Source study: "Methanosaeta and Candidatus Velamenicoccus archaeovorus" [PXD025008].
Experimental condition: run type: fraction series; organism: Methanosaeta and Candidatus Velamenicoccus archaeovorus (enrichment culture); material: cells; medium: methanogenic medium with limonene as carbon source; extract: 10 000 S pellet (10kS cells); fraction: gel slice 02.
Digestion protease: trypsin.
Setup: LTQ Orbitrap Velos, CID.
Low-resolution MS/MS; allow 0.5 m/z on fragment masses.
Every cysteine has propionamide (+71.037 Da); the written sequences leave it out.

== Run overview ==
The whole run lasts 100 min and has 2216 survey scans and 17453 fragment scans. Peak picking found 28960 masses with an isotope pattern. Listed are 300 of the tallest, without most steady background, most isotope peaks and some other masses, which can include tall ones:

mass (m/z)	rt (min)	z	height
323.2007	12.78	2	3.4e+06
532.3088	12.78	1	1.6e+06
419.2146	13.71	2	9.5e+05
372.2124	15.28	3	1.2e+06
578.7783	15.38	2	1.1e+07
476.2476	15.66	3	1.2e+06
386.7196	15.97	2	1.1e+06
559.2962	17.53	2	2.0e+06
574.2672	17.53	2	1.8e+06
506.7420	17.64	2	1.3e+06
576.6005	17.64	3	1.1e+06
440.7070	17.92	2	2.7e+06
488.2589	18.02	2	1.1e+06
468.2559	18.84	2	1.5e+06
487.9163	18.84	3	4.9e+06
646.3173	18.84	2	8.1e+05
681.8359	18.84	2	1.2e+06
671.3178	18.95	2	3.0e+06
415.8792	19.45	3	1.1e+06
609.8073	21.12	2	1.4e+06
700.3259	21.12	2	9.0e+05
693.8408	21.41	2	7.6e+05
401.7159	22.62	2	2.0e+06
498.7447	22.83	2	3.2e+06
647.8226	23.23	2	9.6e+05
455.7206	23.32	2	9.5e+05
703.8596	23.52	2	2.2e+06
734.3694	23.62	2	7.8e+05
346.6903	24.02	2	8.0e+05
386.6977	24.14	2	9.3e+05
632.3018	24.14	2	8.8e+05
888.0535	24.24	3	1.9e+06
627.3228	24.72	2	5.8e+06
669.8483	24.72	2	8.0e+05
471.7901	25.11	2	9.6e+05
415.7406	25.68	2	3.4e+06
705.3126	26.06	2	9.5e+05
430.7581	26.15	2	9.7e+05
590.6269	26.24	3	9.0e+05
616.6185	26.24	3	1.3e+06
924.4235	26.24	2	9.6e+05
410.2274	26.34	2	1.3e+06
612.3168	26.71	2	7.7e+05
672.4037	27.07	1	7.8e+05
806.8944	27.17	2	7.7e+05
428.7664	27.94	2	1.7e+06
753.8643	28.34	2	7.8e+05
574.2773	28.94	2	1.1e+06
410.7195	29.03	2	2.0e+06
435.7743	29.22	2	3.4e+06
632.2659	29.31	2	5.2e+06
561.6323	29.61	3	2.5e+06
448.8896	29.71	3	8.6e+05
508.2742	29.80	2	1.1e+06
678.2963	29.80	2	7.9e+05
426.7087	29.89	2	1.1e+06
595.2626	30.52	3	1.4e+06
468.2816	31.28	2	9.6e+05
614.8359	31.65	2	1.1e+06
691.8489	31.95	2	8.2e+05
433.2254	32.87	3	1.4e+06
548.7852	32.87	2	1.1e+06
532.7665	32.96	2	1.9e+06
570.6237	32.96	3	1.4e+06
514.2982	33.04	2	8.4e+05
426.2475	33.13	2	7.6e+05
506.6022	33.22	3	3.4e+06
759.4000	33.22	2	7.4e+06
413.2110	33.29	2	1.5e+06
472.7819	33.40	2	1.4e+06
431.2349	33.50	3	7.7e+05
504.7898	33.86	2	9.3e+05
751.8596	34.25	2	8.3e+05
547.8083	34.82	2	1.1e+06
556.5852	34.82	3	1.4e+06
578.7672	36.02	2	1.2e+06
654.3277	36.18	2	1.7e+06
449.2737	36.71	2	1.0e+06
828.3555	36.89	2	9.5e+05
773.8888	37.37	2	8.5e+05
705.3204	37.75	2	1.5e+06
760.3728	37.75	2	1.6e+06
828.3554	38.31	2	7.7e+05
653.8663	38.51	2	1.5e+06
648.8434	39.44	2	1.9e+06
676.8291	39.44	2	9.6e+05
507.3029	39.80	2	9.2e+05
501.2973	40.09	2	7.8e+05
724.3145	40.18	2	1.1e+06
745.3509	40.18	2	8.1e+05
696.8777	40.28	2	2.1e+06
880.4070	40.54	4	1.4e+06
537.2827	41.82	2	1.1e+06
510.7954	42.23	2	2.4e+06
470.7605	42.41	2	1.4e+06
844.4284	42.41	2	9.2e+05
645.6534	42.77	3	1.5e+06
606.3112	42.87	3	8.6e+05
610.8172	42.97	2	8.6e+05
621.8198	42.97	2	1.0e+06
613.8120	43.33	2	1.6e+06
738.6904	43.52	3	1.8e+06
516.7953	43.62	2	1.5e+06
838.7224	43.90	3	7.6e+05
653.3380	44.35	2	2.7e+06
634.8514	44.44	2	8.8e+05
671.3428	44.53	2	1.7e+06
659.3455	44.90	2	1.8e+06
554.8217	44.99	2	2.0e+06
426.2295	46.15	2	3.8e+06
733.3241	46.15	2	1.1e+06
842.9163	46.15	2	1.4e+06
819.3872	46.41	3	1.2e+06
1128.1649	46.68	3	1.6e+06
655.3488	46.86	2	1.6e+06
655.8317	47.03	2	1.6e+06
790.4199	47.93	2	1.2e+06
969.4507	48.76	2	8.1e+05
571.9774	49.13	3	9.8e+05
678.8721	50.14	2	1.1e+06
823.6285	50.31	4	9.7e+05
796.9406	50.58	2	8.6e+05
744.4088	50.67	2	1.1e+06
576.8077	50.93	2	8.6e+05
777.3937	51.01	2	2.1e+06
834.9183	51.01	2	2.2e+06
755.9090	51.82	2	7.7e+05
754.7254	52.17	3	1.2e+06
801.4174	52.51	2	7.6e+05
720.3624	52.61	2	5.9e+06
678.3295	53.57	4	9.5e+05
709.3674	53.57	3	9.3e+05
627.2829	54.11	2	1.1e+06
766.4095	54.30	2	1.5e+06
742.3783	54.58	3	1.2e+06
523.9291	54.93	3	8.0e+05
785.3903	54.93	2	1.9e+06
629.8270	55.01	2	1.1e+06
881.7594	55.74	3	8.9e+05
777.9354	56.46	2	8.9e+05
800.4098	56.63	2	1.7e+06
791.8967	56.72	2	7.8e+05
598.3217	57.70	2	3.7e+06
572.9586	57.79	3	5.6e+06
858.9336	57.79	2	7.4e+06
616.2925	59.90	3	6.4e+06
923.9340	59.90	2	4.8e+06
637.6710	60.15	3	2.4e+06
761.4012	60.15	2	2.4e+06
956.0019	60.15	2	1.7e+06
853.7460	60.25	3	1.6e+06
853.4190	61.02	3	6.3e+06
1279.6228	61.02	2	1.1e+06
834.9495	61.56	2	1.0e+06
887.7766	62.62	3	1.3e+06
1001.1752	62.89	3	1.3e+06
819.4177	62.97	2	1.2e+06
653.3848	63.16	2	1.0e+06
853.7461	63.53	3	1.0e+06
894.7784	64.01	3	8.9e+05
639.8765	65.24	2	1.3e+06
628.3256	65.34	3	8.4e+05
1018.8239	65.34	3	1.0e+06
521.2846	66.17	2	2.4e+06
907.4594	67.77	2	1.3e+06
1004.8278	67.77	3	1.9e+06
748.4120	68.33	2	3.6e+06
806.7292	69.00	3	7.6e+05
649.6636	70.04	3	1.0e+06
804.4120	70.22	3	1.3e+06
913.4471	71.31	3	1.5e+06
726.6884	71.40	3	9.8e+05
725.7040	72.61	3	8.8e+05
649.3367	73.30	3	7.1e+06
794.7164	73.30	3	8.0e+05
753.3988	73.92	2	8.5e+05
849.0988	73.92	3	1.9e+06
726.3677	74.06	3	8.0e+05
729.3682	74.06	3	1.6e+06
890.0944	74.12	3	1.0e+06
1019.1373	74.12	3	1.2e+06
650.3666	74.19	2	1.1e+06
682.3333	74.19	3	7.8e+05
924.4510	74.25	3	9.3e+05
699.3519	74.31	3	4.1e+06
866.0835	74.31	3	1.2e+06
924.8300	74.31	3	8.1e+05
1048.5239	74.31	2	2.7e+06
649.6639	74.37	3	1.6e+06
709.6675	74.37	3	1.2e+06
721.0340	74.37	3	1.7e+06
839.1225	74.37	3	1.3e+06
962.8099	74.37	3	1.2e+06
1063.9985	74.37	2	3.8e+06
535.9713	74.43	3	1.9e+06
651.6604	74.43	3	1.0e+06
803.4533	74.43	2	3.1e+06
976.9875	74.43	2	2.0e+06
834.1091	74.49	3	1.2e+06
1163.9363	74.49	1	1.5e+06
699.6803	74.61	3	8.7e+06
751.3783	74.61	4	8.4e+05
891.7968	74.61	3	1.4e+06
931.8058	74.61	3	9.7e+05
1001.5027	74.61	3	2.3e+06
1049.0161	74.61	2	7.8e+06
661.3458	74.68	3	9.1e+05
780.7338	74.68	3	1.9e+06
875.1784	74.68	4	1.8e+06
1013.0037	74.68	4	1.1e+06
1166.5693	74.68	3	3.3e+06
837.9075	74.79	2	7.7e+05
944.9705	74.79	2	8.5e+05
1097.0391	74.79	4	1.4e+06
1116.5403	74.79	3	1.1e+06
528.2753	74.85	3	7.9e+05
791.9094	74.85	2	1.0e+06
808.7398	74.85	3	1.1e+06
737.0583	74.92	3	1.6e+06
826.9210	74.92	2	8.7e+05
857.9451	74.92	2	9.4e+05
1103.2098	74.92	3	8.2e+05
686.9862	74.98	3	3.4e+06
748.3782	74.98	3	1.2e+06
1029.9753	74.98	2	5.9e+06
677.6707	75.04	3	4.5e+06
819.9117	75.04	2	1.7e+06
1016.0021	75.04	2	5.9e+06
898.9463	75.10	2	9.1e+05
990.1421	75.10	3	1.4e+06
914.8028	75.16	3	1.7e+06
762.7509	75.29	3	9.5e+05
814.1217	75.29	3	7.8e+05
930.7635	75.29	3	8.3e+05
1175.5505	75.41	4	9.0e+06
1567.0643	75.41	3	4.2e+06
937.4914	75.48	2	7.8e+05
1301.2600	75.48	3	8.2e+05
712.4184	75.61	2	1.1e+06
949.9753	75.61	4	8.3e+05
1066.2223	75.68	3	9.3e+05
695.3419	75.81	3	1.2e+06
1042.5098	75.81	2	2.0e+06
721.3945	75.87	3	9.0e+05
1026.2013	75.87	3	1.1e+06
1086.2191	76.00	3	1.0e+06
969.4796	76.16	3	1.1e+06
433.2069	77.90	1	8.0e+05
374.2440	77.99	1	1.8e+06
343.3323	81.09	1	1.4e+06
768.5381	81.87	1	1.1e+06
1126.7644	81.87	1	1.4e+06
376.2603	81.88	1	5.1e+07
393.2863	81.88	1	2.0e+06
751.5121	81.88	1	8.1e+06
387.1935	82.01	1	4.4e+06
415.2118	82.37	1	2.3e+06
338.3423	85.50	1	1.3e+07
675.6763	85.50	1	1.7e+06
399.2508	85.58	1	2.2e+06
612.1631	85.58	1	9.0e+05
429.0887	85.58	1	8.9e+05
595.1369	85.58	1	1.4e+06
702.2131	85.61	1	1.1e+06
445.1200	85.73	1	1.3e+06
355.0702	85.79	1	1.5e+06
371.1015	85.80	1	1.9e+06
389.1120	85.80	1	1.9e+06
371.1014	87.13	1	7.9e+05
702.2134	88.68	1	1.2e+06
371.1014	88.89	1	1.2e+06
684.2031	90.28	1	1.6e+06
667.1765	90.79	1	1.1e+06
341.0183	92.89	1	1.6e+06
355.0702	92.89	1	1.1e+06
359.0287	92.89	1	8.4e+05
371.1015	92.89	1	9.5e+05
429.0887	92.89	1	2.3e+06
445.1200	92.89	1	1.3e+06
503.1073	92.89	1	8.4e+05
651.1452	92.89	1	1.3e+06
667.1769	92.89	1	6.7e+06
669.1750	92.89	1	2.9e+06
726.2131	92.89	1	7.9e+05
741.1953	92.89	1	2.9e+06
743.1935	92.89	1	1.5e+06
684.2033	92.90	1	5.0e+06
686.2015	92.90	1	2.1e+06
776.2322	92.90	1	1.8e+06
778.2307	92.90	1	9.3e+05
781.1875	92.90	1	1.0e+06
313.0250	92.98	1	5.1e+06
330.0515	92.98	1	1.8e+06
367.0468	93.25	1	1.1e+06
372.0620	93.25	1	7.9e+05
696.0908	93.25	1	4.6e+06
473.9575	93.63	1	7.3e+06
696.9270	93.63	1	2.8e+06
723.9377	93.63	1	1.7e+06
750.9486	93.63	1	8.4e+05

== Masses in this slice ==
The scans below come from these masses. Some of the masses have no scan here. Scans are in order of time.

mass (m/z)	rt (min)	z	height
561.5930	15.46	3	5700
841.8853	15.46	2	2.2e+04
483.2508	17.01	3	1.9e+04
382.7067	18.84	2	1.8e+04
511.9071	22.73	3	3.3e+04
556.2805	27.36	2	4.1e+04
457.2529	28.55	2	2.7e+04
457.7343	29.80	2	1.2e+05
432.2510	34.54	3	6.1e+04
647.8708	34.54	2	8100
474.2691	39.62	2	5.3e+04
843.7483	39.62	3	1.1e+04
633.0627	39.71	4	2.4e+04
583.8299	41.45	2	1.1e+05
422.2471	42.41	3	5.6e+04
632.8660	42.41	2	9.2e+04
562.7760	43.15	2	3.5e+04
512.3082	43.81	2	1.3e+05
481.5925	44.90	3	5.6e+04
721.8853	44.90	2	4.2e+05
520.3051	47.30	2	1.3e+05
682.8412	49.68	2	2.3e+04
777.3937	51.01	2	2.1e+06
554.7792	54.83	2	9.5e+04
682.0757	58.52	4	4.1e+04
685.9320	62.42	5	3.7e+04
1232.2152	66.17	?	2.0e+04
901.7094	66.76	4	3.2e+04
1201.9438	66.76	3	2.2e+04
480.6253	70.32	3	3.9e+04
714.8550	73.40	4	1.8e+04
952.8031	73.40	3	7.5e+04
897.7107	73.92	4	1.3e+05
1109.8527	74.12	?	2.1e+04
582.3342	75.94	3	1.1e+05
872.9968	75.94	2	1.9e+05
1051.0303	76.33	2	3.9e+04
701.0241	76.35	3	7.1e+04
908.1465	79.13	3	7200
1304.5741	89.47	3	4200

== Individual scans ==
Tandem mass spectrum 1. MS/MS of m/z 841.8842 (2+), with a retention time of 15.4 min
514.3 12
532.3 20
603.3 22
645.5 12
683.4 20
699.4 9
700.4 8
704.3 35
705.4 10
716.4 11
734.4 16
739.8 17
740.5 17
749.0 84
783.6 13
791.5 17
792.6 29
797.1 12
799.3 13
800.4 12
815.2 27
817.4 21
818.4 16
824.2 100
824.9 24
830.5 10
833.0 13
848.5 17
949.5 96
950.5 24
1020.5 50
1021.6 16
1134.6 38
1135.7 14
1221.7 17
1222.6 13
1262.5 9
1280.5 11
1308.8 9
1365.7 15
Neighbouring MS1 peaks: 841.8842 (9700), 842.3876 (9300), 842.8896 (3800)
Top candidate: VSMGSSNATGSTAEQQK 0.99
Peak identities: y4 (532.3); y5 (603.3); y6 (704.3); y7 (791.5); y8 (848.5); y9 (949.5); y10 (1020.5); y11 (1134.6); y12 (1221.7); y13 (1308.8); y14 (1365.7); y14++ (683.4); y15++ (749.0); y16++ (792.6); b8 (734.4); b14 (1280.5); y4-H2O (514.3); y8-H2O (830.5); b8-H2O (716.4); b9-H2O (817.4); b14-H2O (1262.5); precursor-H2O++ (833.0); y6 13C (705.4); y9 13C (950.5); y10 13C (1021.6); y11 13C (1135.7); y12 13C (1222.6)

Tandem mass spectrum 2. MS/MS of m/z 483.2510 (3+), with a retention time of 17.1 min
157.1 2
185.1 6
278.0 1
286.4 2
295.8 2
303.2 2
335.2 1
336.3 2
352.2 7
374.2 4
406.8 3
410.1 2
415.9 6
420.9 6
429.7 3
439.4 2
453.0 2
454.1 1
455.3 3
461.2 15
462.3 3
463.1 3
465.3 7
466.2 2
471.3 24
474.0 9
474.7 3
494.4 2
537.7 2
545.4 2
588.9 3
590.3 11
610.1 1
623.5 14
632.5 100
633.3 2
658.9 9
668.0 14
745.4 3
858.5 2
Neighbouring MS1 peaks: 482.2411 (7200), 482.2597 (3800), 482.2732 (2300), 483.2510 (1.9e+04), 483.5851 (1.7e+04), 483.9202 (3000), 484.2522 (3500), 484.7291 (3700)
Top candidate: LASSKEEIESAQR 0.99
Peak identities: y2 (303.2); y3 (374.2); y4 (461.2); y5 (590.3); y6++ (352.2); y9++ (545.4); y10++ (588.9); y11++ (632.5); y12++ (668.0); b2 (185.1); b7 (745.4); b8 (858.5); b8++ (429.7); y11-H2O++ (623.5); y12-H2O++ (658.9); b8-H2O++ (420.9); y4 13C (462.3)

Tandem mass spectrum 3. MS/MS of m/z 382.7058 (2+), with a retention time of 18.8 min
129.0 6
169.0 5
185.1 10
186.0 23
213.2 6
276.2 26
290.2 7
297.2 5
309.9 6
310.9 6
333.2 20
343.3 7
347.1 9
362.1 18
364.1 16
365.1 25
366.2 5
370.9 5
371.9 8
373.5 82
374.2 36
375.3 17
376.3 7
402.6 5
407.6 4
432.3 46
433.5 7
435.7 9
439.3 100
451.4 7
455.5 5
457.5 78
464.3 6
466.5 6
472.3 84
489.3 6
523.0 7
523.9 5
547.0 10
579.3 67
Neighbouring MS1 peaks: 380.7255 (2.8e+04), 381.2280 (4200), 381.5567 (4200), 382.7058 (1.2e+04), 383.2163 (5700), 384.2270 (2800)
Top candidate: ANFGVTR 0.85
Peak identities: y2 (276.2); y4 (432.3); y5 (579.3); y5++ (290.2); y6++ (347.1); b2 (186.0); b3 (333.2); b5 (489.3); precursor-H2O++ (373.5)

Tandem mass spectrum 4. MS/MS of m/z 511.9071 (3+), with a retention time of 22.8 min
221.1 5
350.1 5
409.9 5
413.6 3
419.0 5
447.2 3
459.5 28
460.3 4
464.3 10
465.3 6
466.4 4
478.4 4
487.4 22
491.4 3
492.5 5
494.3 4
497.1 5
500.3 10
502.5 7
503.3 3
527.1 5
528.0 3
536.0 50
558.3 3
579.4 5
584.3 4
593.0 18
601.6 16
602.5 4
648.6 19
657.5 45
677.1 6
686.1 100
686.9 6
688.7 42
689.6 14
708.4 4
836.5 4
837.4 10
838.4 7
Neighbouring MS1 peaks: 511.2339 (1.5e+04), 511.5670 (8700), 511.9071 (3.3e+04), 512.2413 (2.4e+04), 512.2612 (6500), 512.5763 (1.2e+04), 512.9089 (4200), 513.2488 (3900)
Top candidate: YGENPHQEAGLYR 0.99
Peak identities: y5 (579.4); y6 (708.4); y7 (836.5); y7++ (419.0); y8++ (487.4); y9++ (536.0); y10++ (593.0); y11++ (657.5); y12++ (686.1); b2 (221.1); b3 (350.1); b4 (464.3); b7++ (413.6); y11-H2O++ (648.6); b4-NH3 (447.2)

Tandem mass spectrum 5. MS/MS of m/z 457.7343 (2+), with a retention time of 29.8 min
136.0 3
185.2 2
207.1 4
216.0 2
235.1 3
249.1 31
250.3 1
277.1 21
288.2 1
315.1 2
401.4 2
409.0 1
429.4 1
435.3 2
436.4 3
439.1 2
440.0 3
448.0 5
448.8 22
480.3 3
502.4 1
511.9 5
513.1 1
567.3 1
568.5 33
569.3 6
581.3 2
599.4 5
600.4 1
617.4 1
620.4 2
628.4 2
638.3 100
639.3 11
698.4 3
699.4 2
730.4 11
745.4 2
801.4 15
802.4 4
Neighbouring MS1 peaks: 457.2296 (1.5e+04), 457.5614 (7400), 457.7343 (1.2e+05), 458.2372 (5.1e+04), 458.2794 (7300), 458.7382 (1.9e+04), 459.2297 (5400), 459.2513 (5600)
Top candidate: IYGTAFDK 0.99
Peak identities: y4 (480.3); y6 (638.3); y7 (801.4); b2 (277.1); y6-H2O (620.4); a2 (249.1); precursor-H2O++ (448.8); immonium Y (136.0); y6 13C (639.3); y7 13C (802.4)

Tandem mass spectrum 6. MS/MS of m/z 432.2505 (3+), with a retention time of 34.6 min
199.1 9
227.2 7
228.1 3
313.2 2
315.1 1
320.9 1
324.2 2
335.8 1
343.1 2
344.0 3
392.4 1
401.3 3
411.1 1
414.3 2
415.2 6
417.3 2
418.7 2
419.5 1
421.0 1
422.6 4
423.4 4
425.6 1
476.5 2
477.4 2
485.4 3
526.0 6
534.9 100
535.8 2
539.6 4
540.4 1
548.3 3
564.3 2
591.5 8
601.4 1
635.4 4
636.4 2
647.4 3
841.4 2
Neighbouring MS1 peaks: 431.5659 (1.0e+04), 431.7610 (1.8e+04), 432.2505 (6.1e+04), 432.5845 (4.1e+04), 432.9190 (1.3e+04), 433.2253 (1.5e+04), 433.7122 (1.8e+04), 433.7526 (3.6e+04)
Top candidate: LIVQTDVELHK 0.99
Peak identities: y8++ (485.4); y9++ (534.9); y10++ (591.5); b2 (227.2); a2 or y3++ (199.1)

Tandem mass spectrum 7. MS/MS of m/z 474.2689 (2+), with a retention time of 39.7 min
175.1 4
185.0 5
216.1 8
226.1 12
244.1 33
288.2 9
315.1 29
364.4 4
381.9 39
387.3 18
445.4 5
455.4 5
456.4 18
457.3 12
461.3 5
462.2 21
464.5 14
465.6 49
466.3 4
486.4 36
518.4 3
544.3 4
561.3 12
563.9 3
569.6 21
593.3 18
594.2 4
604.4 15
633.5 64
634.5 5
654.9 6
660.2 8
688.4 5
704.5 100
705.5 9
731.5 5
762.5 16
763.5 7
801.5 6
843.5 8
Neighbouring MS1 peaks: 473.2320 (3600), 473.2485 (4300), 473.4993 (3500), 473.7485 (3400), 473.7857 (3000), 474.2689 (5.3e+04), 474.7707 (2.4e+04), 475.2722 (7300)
Top candidate: NEAFVVLR 0.99
Peak identities: y1 (175.1); y2 (288.2); y3 (387.3); y4 (486.4); y5 (633.5); y6 (704.5); b2 (244.1); b3 (315.1); b4 (462.2); b5 (561.3); b2-H2O (226.1); b4-NH3 (445.4); b5-NH3 (544.3); a2 (216.1); precursor-H2O++ (465.6); y5 13C (634.5); y6 13C (705.5)

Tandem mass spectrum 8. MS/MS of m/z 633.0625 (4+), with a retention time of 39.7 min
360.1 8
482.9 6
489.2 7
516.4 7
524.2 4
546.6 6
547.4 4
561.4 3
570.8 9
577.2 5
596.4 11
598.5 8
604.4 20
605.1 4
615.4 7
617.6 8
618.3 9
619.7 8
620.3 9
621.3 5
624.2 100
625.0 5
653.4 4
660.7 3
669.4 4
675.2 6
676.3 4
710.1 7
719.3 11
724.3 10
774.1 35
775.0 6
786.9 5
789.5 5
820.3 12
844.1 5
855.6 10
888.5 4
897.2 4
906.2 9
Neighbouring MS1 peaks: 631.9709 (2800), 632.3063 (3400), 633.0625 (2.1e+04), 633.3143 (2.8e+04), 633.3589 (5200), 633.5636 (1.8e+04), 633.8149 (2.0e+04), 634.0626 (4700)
Top candidate: DKIHENNLQVINQYTTEEGQR 0.99
Peak identities: y4 (489.2); y5 (618.3); y7 (820.3); b10++ (596.4); b13++ (774.1); b14++ (855.6); b14+++ (570.8); b15++ (906.2); b18+++ (724.3); y10-H2O++ or b15+++ (604.4)

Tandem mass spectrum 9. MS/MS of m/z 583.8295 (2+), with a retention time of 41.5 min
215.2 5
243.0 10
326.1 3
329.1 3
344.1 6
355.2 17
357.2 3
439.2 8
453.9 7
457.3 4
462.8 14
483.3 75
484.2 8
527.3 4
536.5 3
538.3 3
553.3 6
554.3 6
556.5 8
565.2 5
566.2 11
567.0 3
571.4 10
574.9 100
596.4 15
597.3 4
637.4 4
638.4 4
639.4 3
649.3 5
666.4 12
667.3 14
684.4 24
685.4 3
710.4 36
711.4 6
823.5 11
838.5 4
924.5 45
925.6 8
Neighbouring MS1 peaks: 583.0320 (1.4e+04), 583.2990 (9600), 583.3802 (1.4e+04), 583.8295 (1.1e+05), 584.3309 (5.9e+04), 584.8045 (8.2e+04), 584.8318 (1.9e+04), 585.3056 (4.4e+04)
Top candidate: IETLNLPGGPR 0.99
Peak identities: y3 (329.1); y5 (483.3); y6 (596.4); y7 (710.4); y8 (823.5); y9 (924.5); y9++ (462.8); y10++ (527.3); b2 (243.0); b3 (344.1); b4 (457.3); b5 (571.4); b6 (684.4); b8 (838.5); b3-H2O (326.1); b4-H2O (439.2); b5-H2O (553.3); b5-NH3 (554.3); b6-H2O (666.4); b6-NH3 (667.3); a2 (215.2); precursor-H2O++ (574.9); y5 13C (484.2); y6 13C (597.3); b6 13C (685.4); y7 13C (711.4); y9 13C (925.6)

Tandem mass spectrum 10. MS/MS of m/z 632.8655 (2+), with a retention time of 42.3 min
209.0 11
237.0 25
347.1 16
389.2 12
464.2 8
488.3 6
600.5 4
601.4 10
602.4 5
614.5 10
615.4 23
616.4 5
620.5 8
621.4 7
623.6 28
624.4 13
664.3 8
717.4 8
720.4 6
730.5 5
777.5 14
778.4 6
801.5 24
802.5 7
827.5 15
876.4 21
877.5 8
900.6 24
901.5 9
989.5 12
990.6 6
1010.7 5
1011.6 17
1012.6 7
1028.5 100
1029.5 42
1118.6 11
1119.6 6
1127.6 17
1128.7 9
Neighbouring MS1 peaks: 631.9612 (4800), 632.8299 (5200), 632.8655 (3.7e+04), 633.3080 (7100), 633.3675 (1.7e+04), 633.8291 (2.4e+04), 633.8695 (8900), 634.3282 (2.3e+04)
Top candidate: HVQVAEIVLEK 0.99
Peak identities: y3 (389.2); y4 (488.3); y5 (601.4); y6 (730.5); y7 (801.5); y8 (900.6); y9 (1028.5); y10 (1127.6); b2 (237.0); b4 (464.2); b6 (664.3); b7 (777.5); b8 (876.4); b9 (989.5); b10 (1118.6); y9-H2O (1010.7); y9-NH3 (1011.6); b3-H2O (347.1); a2 (209.0); precursor-H2O++ (623.6); y5 13C (602.4); b7 13C (778.4); y7 13C (802.5); b8 13C (877.5); y8 13C (901.5); b9 13C (990.6); y9-NH3 13C (1012.6); y9 13C (1029.5); b10 13C (1119.6); y10 13C (1128.7)

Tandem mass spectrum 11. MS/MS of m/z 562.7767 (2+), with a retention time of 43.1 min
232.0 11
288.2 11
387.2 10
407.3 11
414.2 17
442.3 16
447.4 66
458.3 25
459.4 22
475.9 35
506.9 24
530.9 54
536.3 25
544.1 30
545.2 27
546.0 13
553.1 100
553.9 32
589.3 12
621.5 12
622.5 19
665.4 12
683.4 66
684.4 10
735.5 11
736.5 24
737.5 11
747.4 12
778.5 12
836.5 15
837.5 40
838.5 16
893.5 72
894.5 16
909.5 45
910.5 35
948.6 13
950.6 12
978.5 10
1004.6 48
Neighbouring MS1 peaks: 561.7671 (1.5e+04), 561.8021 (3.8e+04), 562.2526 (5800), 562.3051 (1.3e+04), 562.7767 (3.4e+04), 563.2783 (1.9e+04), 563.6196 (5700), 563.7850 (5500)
Top candidate: CGPIFELM[+15.9949]K 0.99
Peak identities: y3 (407.3); y4 (536.3); y5 (683.4); y7 (893.5); y7++ (447.4); y8 (950.6); y8++ (475.9); b2 (232.0); b4 (442.3); b5 (589.3); b8 (978.5); y5-H2O (665.4); y6-H2O (778.5); y5 13C (684.4); y7 13C (894.5)

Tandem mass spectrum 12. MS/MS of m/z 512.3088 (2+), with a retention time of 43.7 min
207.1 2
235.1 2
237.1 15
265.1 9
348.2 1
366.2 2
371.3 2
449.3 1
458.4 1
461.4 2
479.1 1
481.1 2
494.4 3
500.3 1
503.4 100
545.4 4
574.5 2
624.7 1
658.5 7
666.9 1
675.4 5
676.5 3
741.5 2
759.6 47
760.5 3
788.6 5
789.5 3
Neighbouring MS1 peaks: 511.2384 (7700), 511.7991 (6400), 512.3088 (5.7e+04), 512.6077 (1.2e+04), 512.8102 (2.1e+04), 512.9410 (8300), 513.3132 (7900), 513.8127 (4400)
Top candidate: TYTLSIVVK 0.99
Peak identities: y5 (545.4); y6 (658.5); y7 (759.6); b2 (265.1); y7-H2O++ (371.3); a2 (237.1); precursor-H2O++ (503.4)

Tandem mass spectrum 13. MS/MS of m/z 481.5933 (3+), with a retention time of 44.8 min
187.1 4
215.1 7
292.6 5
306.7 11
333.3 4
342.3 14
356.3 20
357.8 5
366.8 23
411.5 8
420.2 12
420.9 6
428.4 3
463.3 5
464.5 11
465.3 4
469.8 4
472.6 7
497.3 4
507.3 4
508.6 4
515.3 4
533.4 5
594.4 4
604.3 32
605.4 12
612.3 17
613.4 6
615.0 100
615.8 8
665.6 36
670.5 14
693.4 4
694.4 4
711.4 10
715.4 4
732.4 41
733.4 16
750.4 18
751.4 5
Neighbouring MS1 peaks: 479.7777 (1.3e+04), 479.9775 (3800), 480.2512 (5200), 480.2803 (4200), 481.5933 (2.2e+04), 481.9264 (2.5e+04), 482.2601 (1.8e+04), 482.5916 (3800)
Top candidate: ITVNSPVQGDVWK 0.99
Peak identities: y2 (333.3); y5 (604.3); y6 (732.4); y6++ (366.8); y11++ (615.0); y12++ (665.6); b2 (215.1); b4 (428.4); b5 (515.3); b6 (612.3); b6++ (306.7); b7 (711.4); b7++ (356.3); b8++ (420.2); b6-H2O (594.4); b7-H2O (693.4); b8-H2O++ (411.5); a2 (187.1); y5 13C (605.4); b6 13C (613.4); y6 13C (733.4)

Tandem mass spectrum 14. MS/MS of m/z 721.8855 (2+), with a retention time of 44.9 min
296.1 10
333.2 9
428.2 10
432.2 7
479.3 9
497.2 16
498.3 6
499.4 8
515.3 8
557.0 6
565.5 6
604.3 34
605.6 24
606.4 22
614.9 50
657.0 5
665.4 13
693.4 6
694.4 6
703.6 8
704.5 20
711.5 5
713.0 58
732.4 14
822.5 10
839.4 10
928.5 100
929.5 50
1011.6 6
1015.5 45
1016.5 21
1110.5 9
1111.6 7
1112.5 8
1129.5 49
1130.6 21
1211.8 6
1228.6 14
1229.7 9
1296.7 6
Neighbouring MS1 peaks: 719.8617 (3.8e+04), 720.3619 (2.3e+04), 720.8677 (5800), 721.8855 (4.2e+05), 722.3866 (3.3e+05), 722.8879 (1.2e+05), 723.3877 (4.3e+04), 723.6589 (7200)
Same neutral mass as scan 13, at another charge and at about the same time. Shared peaks include that scan's b4, b5, b7, y2, y5, y6, y11++ and y12++.
Top candidate: ITVNSPVQGDVWK 0.99
Peak identities: y2 (333.2); y3 (432.2); y5 (604.3); y6 (732.4); y8 (928.5); y9 (1015.5); y10 (1129.5); y10++ (565.5); y11 (1228.6); y11++ (614.9); y12++ (665.4); b4 (428.2); b5 (515.3); b7 (711.5); b8 (839.4); b10 (1011.6); b11 (1110.5); b12 (1296.7); y9-H2O++ (499.4); y10-NH3 (1112.5); b3-H2O (296.1); b5-H2O (497.2); b7-H2O (693.4); b7-NH3 (694.4); b8-NH3 (822.5); precursor-H2O++ (713.0); y8 13C (929.5); y9 13C (1016.5); y10 13C (1130.6); y11 13C (1229.7)

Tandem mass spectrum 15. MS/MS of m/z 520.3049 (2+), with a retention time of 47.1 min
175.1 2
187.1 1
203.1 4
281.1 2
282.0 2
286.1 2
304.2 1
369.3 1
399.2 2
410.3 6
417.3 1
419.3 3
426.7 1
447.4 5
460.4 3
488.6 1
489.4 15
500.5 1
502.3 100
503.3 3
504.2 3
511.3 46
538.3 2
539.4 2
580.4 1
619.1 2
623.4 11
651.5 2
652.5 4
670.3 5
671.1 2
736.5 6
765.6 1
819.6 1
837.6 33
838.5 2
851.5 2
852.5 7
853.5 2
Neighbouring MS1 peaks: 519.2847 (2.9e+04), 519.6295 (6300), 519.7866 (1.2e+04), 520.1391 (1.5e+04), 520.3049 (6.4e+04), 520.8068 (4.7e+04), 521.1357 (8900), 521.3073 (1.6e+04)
Top candidate: TTTLYSILK 0.99
Peak identities: y4 (460.4); y5 (623.4); y6 (736.5); y7 (837.6); y7++ (419.3); b2 (203.1); b4 (417.3); y7-H2O++ (410.3); b3-H2O (286.1); b4-H2O (399.2); precursor-H2O++ (511.3); y7 13C (838.5)

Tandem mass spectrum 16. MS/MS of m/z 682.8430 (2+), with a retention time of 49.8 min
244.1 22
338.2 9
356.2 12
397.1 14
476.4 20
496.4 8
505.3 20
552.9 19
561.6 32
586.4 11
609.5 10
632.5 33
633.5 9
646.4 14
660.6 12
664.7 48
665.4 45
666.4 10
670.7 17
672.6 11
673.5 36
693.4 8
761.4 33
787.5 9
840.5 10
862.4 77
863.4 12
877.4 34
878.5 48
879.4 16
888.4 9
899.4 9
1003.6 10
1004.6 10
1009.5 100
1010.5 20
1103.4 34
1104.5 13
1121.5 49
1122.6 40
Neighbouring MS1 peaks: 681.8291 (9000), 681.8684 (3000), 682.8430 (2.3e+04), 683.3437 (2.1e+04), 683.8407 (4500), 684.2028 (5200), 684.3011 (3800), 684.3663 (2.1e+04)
Top candidate: ELIFTDCEVPK 0.99
Peak identities: y2 (244.1); y5 (646.4); y6 (761.4); y7 (862.4); y8 (1009.5); y8++ (505.3); y9 (1122.6); y9++ (561.6); b3 (356.2); b9 (1121.5); y8-H2O++ (496.4); y9-H2O++ (552.9); y10-H2O++ (609.5); b3-H2O (338.2); b5-H2O (586.4); precursor-H2O++ (673.5); y7 13C (863.4); y8 13C (1010.5)

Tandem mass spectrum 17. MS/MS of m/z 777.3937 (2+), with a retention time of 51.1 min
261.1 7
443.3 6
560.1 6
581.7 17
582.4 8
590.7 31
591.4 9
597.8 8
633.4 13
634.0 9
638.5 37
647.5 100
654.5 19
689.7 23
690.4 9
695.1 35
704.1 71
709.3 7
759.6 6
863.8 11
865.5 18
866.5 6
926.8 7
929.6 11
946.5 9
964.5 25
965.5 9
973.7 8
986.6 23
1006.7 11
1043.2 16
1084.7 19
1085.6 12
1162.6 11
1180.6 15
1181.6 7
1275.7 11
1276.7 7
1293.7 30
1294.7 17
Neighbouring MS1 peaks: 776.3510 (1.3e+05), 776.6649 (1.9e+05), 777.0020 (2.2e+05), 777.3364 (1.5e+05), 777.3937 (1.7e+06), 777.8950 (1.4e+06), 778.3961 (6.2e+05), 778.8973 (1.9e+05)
Top candidate: EGGHTVGAGVVSEIIE 0.99
Peak identities: y2 (261.1); y5 (590.7); y6 (689.7); y10 (973.7); b7 (638.5); b8 (709.3); b10 (865.5); b11 (964.5); b13 (1180.6); b14 (1293.7); b14++ (647.5); b11-H2O (946.5); b13-H2O (1162.6); b14-H2O (1275.7); b15-H2O++ (695.1); b15++ or y15-H2O++ (704.1); b10 13C (866.5); b11 13C (965.5); b13 13C (1181.6); b14-H2O 13C (1276.7); b14 13C (1294.7)

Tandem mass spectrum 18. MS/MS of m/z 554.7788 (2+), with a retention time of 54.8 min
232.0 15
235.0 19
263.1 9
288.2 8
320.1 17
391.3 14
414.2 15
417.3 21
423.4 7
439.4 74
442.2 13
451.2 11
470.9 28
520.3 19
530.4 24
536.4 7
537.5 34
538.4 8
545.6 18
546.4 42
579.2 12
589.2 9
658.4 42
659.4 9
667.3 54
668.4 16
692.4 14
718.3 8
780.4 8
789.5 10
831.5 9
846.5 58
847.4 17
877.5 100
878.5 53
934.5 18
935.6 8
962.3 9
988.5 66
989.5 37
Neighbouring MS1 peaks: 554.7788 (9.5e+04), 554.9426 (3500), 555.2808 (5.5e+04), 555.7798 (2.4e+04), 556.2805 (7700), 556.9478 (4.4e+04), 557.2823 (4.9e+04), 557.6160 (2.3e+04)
Relative to scan 11, the neutral mass is about 16.00 Da lighter. Recurring here: that scan's b2, b4 and b5. Shifted by that mass: scan 11's b8 to 962.3, y3 to 391.3, y4 to 520.3, y5 to 667.3, y7 to 877.5.
Top candidate: CGPIFELMK 0.99
Peak identities: y3 (391.3); y4 (520.3); y5 (667.3); y6 (780.4); y7 (877.5); y7++ (439.4); y8 (934.5); b2 (232.0); b4 (442.2); b5 (589.2); b6 (718.3); b7 (831.5); b8 (962.3); a4 (414.2); precursor-H2O++ (545.6); y5 13C (668.4); y7 13C (878.5); y8 13C (935.6)

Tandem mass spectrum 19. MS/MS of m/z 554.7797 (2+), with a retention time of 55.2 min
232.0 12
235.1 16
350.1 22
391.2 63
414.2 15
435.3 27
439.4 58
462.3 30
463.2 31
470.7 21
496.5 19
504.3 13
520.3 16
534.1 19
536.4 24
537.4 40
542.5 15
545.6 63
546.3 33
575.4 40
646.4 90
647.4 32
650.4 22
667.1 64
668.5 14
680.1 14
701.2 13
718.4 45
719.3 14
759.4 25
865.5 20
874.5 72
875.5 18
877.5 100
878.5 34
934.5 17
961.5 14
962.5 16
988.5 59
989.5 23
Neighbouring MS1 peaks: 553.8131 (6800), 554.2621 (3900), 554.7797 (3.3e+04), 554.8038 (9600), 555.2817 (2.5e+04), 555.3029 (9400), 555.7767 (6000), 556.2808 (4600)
Same precursor as scan 18 and at about the same time. Recurring here: that scan's b6, b8, y3, y4, y5, y7, y7++ and y8.
Top candidate: CGPIFELMK 0.99
Peak identities: y3 (391.2); y4 (520.3); y5 (667.1); y7 (877.5); y7++ (439.4); y8 (934.5); b2 (232.0); b6 (718.4); b8 (962.5); y5-NH3 (650.4); a4 (414.2); precursor-H2O++ (545.6); b6 13C (719.3); y7 13C (878.5)

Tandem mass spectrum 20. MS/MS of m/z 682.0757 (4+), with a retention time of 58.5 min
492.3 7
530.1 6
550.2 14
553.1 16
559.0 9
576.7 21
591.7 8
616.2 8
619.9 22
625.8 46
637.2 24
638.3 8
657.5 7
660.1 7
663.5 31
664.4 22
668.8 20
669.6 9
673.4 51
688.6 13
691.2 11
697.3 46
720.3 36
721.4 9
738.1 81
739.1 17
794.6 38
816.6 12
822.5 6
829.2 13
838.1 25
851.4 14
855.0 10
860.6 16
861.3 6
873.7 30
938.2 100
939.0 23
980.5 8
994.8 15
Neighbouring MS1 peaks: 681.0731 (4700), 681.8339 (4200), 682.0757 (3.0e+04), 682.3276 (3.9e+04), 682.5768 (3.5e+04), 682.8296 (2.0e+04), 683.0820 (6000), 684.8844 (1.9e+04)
Top candidate: GRDEQYRNELNVLSAELTSCDNK 0.99
Peak identities: y4 (550.2); y5 (637.2); y7 (851.4); b11++ (688.6); b12+++ (492.3); b13++ (794.6); b13+++ (530.1); b15++ (873.7); b16++ (938.2); b16+++ (625.8); b17++ (994.8); b17+++ (663.5); b18+++ (697.3); b21+++ (822.5); b22+++ (860.6); y6 or b12++ (738.1); b14++ or y21+++ (838.1); y5 13C (638.3)

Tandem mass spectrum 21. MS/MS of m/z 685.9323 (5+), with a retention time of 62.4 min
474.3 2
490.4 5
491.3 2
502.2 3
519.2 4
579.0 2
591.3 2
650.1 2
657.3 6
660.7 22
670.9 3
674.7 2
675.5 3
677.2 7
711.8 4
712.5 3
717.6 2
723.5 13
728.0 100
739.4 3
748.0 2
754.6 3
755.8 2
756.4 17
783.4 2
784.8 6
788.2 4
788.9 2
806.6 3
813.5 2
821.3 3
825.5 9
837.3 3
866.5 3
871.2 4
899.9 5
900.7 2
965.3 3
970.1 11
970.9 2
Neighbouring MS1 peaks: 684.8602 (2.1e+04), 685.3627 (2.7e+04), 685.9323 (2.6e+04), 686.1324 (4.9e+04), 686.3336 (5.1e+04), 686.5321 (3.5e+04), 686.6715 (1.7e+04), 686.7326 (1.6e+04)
Top candidate: no peptide assigned

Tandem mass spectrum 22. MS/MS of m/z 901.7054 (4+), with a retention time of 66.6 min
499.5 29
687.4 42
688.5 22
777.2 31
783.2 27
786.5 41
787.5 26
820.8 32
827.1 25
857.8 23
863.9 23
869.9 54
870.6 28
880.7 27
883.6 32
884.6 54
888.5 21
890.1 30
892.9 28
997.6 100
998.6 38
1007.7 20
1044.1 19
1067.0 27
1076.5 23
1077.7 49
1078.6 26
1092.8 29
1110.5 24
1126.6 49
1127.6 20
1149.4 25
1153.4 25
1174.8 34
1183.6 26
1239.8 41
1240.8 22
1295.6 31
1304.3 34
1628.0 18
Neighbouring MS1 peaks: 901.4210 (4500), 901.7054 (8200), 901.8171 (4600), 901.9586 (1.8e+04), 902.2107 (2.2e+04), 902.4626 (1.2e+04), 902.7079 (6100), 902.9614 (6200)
Top candidate: VVLVNSNPATIM[+15.9949]TDPQFADATYIEPVTPEVVEK 0.60
Peak identities: y9 (997.6); y9++ (499.5); y10 (1126.6); y19++ (1067.0); b22++ (1183.6); b24++ (1304.3); b21-H2O++ (1092.8); y11 or b23++ (1239.8); y9 13C (998.6); y10 13C (1127.6)

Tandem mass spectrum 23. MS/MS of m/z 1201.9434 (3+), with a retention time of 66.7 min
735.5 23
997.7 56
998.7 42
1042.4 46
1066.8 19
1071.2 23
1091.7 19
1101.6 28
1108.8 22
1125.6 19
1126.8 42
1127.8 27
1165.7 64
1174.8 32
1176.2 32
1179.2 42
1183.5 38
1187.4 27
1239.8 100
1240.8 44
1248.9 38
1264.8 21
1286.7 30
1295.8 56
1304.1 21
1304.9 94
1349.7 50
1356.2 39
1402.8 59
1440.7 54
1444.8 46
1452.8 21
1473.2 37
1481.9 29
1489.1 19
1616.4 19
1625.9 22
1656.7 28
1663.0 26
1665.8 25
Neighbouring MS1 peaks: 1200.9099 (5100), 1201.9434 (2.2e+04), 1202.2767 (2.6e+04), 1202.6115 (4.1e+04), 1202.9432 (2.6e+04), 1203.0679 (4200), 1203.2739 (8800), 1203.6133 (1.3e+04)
Top candidate: VVLVNSNPATIM[+15.9949]TDPQFADATYIEPVTPEVVEK 0.90
Peak identities: y9 (997.7); y10 (1126.8); y11 (1239.8); y12 (1402.8); y22++ (1248.9); b11 (1108.8); b21++ (1101.6); b22++ (1183.5); b24++ (1304.1); b27++ (1452.8); b11-NH3 (1091.7); b20-H2O++ (1042.4); y9 13C (998.7); y10 13C (1127.8); y11 13C (1240.8)

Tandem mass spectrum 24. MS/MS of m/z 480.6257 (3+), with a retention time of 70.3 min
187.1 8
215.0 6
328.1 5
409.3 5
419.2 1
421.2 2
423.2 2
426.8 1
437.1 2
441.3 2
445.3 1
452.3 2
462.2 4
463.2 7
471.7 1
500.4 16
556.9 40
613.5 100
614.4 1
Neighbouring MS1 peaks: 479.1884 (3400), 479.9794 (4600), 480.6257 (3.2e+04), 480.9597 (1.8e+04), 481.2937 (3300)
Top candidate: DVILFPLLRPEK 0.90
Peak identities: y8++ (500.4); y9++ (556.9); y10++ (613.5); y10+++ (409.3); b2 (215.0); b3 (328.1); b4 (441.3); b4-H2O (423.2)

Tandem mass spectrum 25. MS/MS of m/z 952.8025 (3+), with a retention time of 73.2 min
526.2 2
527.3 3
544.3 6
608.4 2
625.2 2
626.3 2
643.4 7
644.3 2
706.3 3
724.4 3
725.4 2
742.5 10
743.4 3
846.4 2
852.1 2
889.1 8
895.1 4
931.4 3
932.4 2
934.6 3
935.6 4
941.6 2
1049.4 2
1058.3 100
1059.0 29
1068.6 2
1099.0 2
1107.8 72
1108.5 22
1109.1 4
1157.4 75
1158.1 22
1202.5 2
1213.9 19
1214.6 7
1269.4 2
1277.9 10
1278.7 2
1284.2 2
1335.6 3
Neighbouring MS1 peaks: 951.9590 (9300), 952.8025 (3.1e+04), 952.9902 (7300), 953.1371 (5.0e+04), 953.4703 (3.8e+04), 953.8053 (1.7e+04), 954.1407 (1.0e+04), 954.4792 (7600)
Top candidate: SSQQLVVPFSETWWIHPSNVAGDGSK 0.90
Peak identities: y10 (931.4); y11 (1068.6); y19++ (1058.3); y20++ (1107.8); y21++ (1157.4); y22++ (1213.9); y23++ (1277.9); b5 (544.3); b6 (643.4); b7 (742.5); b5-H2O (526.2); b5-NH3 (527.3); b7-H2O (724.4); b6 13C (644.3); b7 13C (743.4)

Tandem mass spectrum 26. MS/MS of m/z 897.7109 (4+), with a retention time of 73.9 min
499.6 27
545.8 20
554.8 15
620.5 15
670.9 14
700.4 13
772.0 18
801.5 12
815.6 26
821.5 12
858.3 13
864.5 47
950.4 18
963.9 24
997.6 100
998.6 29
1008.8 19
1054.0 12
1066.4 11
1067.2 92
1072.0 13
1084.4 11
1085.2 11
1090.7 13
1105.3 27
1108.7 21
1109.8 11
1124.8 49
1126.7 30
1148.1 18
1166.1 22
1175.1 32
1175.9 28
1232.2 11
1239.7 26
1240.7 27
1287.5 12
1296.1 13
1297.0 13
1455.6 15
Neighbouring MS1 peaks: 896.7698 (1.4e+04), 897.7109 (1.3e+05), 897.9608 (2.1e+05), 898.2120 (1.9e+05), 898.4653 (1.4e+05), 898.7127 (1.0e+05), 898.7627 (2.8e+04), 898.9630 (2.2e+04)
Compared with scan 23, this peptide measures about 15.99 Da lighter. Recurring here: scan 23's b11, y9 and y10. Moved by the same mass, divided by the ion's charge: that scan's b24++ to 1296.1, y22++ to 1240.7.
Top candidate: VVLVNSNPATIMTDPQFADATYIEPVTPEVVEK 0.90
Peak identities: y6 (700.4); y7 (801.5); y9 (997.6); y9++ (499.6); y10 (1126.7); y19++ (1067.2); y20++ (1124.8); y22++ (1240.7); b11 (1108.7); b14 (1455.6); b18++ (950.4); b24++ (1296.1); b11-H2O (1090.7); y11++ or b12++ (620.5); b22-H2O++ or y21-H2O++ (1166.1); y21++ or b22++ (1175.1); y11 or b12 (1239.7); y9 13C (998.6); b11 13C (1109.8)

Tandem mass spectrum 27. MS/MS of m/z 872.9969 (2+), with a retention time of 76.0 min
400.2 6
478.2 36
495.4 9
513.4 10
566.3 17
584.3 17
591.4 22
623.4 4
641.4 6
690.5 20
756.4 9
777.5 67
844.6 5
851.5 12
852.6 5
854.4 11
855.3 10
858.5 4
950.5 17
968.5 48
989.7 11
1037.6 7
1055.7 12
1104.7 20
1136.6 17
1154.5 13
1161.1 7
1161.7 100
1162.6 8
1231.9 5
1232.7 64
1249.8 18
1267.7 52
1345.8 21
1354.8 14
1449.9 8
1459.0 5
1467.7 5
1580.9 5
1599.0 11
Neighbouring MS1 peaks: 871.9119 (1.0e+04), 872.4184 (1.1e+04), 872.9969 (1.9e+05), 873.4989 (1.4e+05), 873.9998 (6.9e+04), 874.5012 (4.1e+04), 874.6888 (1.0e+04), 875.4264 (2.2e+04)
Top candidate: GSAALLAGDLVSVLSLMK 0.99
Peak identities: y4 (478.2); y5 (591.4); y6 (690.5); y7 (777.5); y9 (989.7); y10 (1104.7); y11 (1161.7); y12 (1232.7); y13 (1345.8); y14 (1459.0); y17++ (844.6); b5 (400.2); b6 (513.4); b7 (584.3); b8 (641.4); b9 (756.4); b11 (968.5); b12 (1055.7); b13 (1154.5); b14 (1267.7); b15 (1354.8); b16 (1467.7); b17 (1599.0); y8-H2O (858.5); b7-H2O (566.3); b8-H2O (623.4); b10-H2O (851.5); b11-H2O (950.5); b12-H2O (1037.6); b13-H2O (1136.6); b14-H2O (1249.8); b16-H2O (1449.9); b17-H2O (1580.9); b6-H2O or y9++ (495.4); b10-H2O 13C (852.6); y11 13C (1162.6)

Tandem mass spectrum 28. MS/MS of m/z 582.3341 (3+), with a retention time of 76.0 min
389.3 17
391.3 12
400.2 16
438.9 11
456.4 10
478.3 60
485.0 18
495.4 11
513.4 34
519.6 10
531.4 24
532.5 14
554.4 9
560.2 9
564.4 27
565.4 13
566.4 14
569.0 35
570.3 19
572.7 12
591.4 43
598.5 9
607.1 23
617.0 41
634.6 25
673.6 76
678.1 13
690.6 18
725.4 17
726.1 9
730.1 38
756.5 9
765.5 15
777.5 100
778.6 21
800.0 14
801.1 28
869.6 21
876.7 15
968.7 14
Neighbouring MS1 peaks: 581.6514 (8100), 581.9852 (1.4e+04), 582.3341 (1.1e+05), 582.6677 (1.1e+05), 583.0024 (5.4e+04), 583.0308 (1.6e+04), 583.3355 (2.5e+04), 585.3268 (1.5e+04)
Same neutral mass as scan 27, in a different charge state and at about the same time. Shared peaks include scan 27's b5, b6, b9, b11, y4, y5, y6 and y7.
Top candidate: GSAALLAGDLVSVLSLMK 0.99
Peak identities: y3 (391.3); y4 (478.3); y5 (591.4); y6 (690.6); y7 (777.5); y7++ (389.3); y8 (876.7); y8++ (438.9); y12++ (617.0); y13++ (673.6); y14++ (730.1); y15++ (765.5); y16++ (801.1); b5 (400.2); b6 (513.4); b9 (756.5); b10 (869.6); b11 (968.7); b11++ (485.0); b14++ (634.6); b15++ (678.1); b17++ (800.0); b7-H2O (566.4); b13-H2O++ (569.0); y9++ or b6-H2O (495.4); y7 13C (778.6)

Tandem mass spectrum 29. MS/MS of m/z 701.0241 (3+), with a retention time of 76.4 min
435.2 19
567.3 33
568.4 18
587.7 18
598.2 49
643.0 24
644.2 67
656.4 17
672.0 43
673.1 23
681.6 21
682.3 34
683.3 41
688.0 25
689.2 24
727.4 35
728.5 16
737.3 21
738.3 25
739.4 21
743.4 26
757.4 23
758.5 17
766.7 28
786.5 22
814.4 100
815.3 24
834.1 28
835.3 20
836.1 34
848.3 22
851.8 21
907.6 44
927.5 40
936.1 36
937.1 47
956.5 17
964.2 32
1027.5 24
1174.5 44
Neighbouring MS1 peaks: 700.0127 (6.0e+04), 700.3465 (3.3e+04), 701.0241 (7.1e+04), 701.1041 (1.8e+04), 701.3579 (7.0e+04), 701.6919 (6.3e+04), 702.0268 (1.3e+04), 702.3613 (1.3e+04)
Top candidate: DLGIDAATAQAFISEYFLR 0.99
Peak identities: y3 (435.2); y4 (598.2); y5 (727.4); y6 (814.4); y7 (927.5); y15++ (851.8); y17++ (937.1); b7 (656.4); b8 (757.4); b10 (956.5); b11 (1027.5); b12 (1174.5); b12++ (587.7); b13++ (644.2); b14++ (688.0); b16++ (834.1); b17++ (907.6); b18++ (964.2); b6-H2O (567.3); b15-H2O++ (743.4); y5 13C (728.5); y6 13C (815.3)

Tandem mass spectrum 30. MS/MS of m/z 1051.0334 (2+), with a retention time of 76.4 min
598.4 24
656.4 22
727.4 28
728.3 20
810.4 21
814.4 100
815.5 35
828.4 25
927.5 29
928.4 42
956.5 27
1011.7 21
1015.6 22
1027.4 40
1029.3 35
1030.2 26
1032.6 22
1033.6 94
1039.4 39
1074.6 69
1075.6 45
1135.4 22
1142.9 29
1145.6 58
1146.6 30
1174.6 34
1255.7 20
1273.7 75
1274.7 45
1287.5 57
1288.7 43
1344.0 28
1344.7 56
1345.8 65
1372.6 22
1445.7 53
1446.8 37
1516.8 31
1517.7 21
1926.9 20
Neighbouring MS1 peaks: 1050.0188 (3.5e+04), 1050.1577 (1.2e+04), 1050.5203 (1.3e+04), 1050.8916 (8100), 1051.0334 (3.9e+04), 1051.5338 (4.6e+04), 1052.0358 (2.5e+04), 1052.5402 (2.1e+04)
The same neutral mass as scan 29, in a different charge state and at about the same time. Shared peaks include that scan's b7, b10, b11, b12, y4, y5, y6 and y7.
Top candidate: DLGIDAATAQAFISEYFLR 0.99
Peak identities: y4 (598.4); y5 (727.4); y6 (814.4); y7 (927.5); y8 (1074.6); y9 (1145.6); y10 (1273.7); y11 (1344.7); y12 (1445.7); y13 (1516.8); b7 (656.4); b9 (828.4); b10 (956.5); b11 (1027.4); b12 (1174.6); b18 (1926.9); y10-H2O (1255.7); b9-H2O (810.4); y6 13C (815.5); y8 13C (1075.6); y9 13C (1146.6); y10 13C (1274.7); y12 13C (1446.8); y13 13C (1517.7)

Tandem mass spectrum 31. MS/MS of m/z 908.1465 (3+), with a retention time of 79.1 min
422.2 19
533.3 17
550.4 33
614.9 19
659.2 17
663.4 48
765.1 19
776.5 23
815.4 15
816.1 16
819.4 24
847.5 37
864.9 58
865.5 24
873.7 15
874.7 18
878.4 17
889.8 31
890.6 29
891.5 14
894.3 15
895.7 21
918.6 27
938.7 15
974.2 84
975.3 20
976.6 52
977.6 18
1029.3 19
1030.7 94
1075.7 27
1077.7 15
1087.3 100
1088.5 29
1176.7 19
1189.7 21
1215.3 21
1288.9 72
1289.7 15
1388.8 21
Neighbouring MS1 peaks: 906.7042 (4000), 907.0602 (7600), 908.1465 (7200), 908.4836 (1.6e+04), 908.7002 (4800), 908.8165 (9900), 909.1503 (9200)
Top candidate: VN[+0.9840]AASEFVVGLTGAASATVEALIQQFK 0.85
Peak identities: y3 (422.2); y4 (550.4); y5 (663.4); y6 (776.5); y7 (847.5); y8 (976.6); y10 (1176.7); y17++ (874.7); b8 (819.4); b9 (918.6); b12 (1189.7); b15 (1388.8); b20++ (938.7); b21++ (974.2); b22++ (1030.7); b23++ (1087.3); b25++ (1215.3); b26++ (1288.9); y4-NH3 (533.3); y18-H2O++ (894.3); b13-H2O++ (614.9); b17-H2O++ (765.1); b18-H2O++ (815.4); y9 or y21++ (1075.7); y8 13C (977.6)

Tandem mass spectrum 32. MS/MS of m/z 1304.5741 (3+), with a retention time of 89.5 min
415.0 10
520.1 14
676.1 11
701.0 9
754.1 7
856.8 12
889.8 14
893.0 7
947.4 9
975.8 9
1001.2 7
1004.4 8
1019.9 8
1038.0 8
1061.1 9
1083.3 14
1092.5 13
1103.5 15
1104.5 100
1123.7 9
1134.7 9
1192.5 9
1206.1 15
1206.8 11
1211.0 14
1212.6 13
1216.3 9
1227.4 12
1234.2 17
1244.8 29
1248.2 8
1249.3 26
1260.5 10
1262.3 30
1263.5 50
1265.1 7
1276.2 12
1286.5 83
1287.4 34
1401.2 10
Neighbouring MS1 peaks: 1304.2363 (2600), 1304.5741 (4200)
Top candidate: unassigned

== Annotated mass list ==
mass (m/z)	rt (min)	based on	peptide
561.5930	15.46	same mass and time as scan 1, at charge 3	VSMGSSNATGSTAEQQK
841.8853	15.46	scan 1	VSMGSSNATGSTAEQQK
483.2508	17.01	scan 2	LASSKEEIESAQR
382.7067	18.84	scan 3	ANFGVTR
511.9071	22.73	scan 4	YGENPHQEAGLYR
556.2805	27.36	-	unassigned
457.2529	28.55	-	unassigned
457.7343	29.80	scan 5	IYGTAFDK
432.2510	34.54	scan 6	LIVQTDVELHK
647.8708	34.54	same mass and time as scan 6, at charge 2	LIVQTDVELHK
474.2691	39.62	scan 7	NEAFVVLR
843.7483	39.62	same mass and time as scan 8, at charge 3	DKIHENNLQVINQYTTEEGQR
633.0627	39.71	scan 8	DKIHENNLQVINQYTTEEGQR
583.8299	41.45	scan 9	IETLNLPGGPR
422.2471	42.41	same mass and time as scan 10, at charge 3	HVQVAEIVLEK
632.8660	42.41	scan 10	HVQVAEIVLEK
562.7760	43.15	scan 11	CGPIFELM[+15.9949]K
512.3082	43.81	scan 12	TYTLSIVVK
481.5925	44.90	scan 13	ITVNSPVQGDVWK
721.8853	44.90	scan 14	ITVNSPVQGDVWK
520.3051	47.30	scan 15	TTTLYSILK
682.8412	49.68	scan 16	ELIFTDCEVPK
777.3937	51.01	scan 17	EGGHTVGAGVVSEIIE
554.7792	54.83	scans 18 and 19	CGPIFELMK
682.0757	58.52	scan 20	GRDEQYRNELNVLSAELTSCDNK
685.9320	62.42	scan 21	unassigned
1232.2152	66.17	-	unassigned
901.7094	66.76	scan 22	VVLVNSNPATIM[+15.9949]TDPQFADATYIEPVTPEVVEK (uncertain)
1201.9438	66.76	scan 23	VVLVNSNPATIM[+15.9949]TDPQFADATYIEPVTPEVVEK
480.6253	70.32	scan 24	DVILFPLLRPEK
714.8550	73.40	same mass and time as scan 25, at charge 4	SSQQLVVPFSETWWIHPSNVAGDGSK
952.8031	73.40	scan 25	SSQQLVVPFSETWWIHPSNVAGDGSK
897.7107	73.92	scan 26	VVLVNSNPATIMTDPQFADATYIEPVTPEVVEK
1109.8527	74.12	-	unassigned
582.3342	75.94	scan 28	GSAALLAGDLVSVLSLMK
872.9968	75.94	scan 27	GSAALLAGDLVSVLSLMK
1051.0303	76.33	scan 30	DLGIDAATAQAFISEYFLR
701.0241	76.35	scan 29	DLGIDAATAQAFISEYFLR
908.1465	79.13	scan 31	VN[+0.9840]AASEFVVGLTGAASATVEALIQQFK
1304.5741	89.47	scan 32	unassigned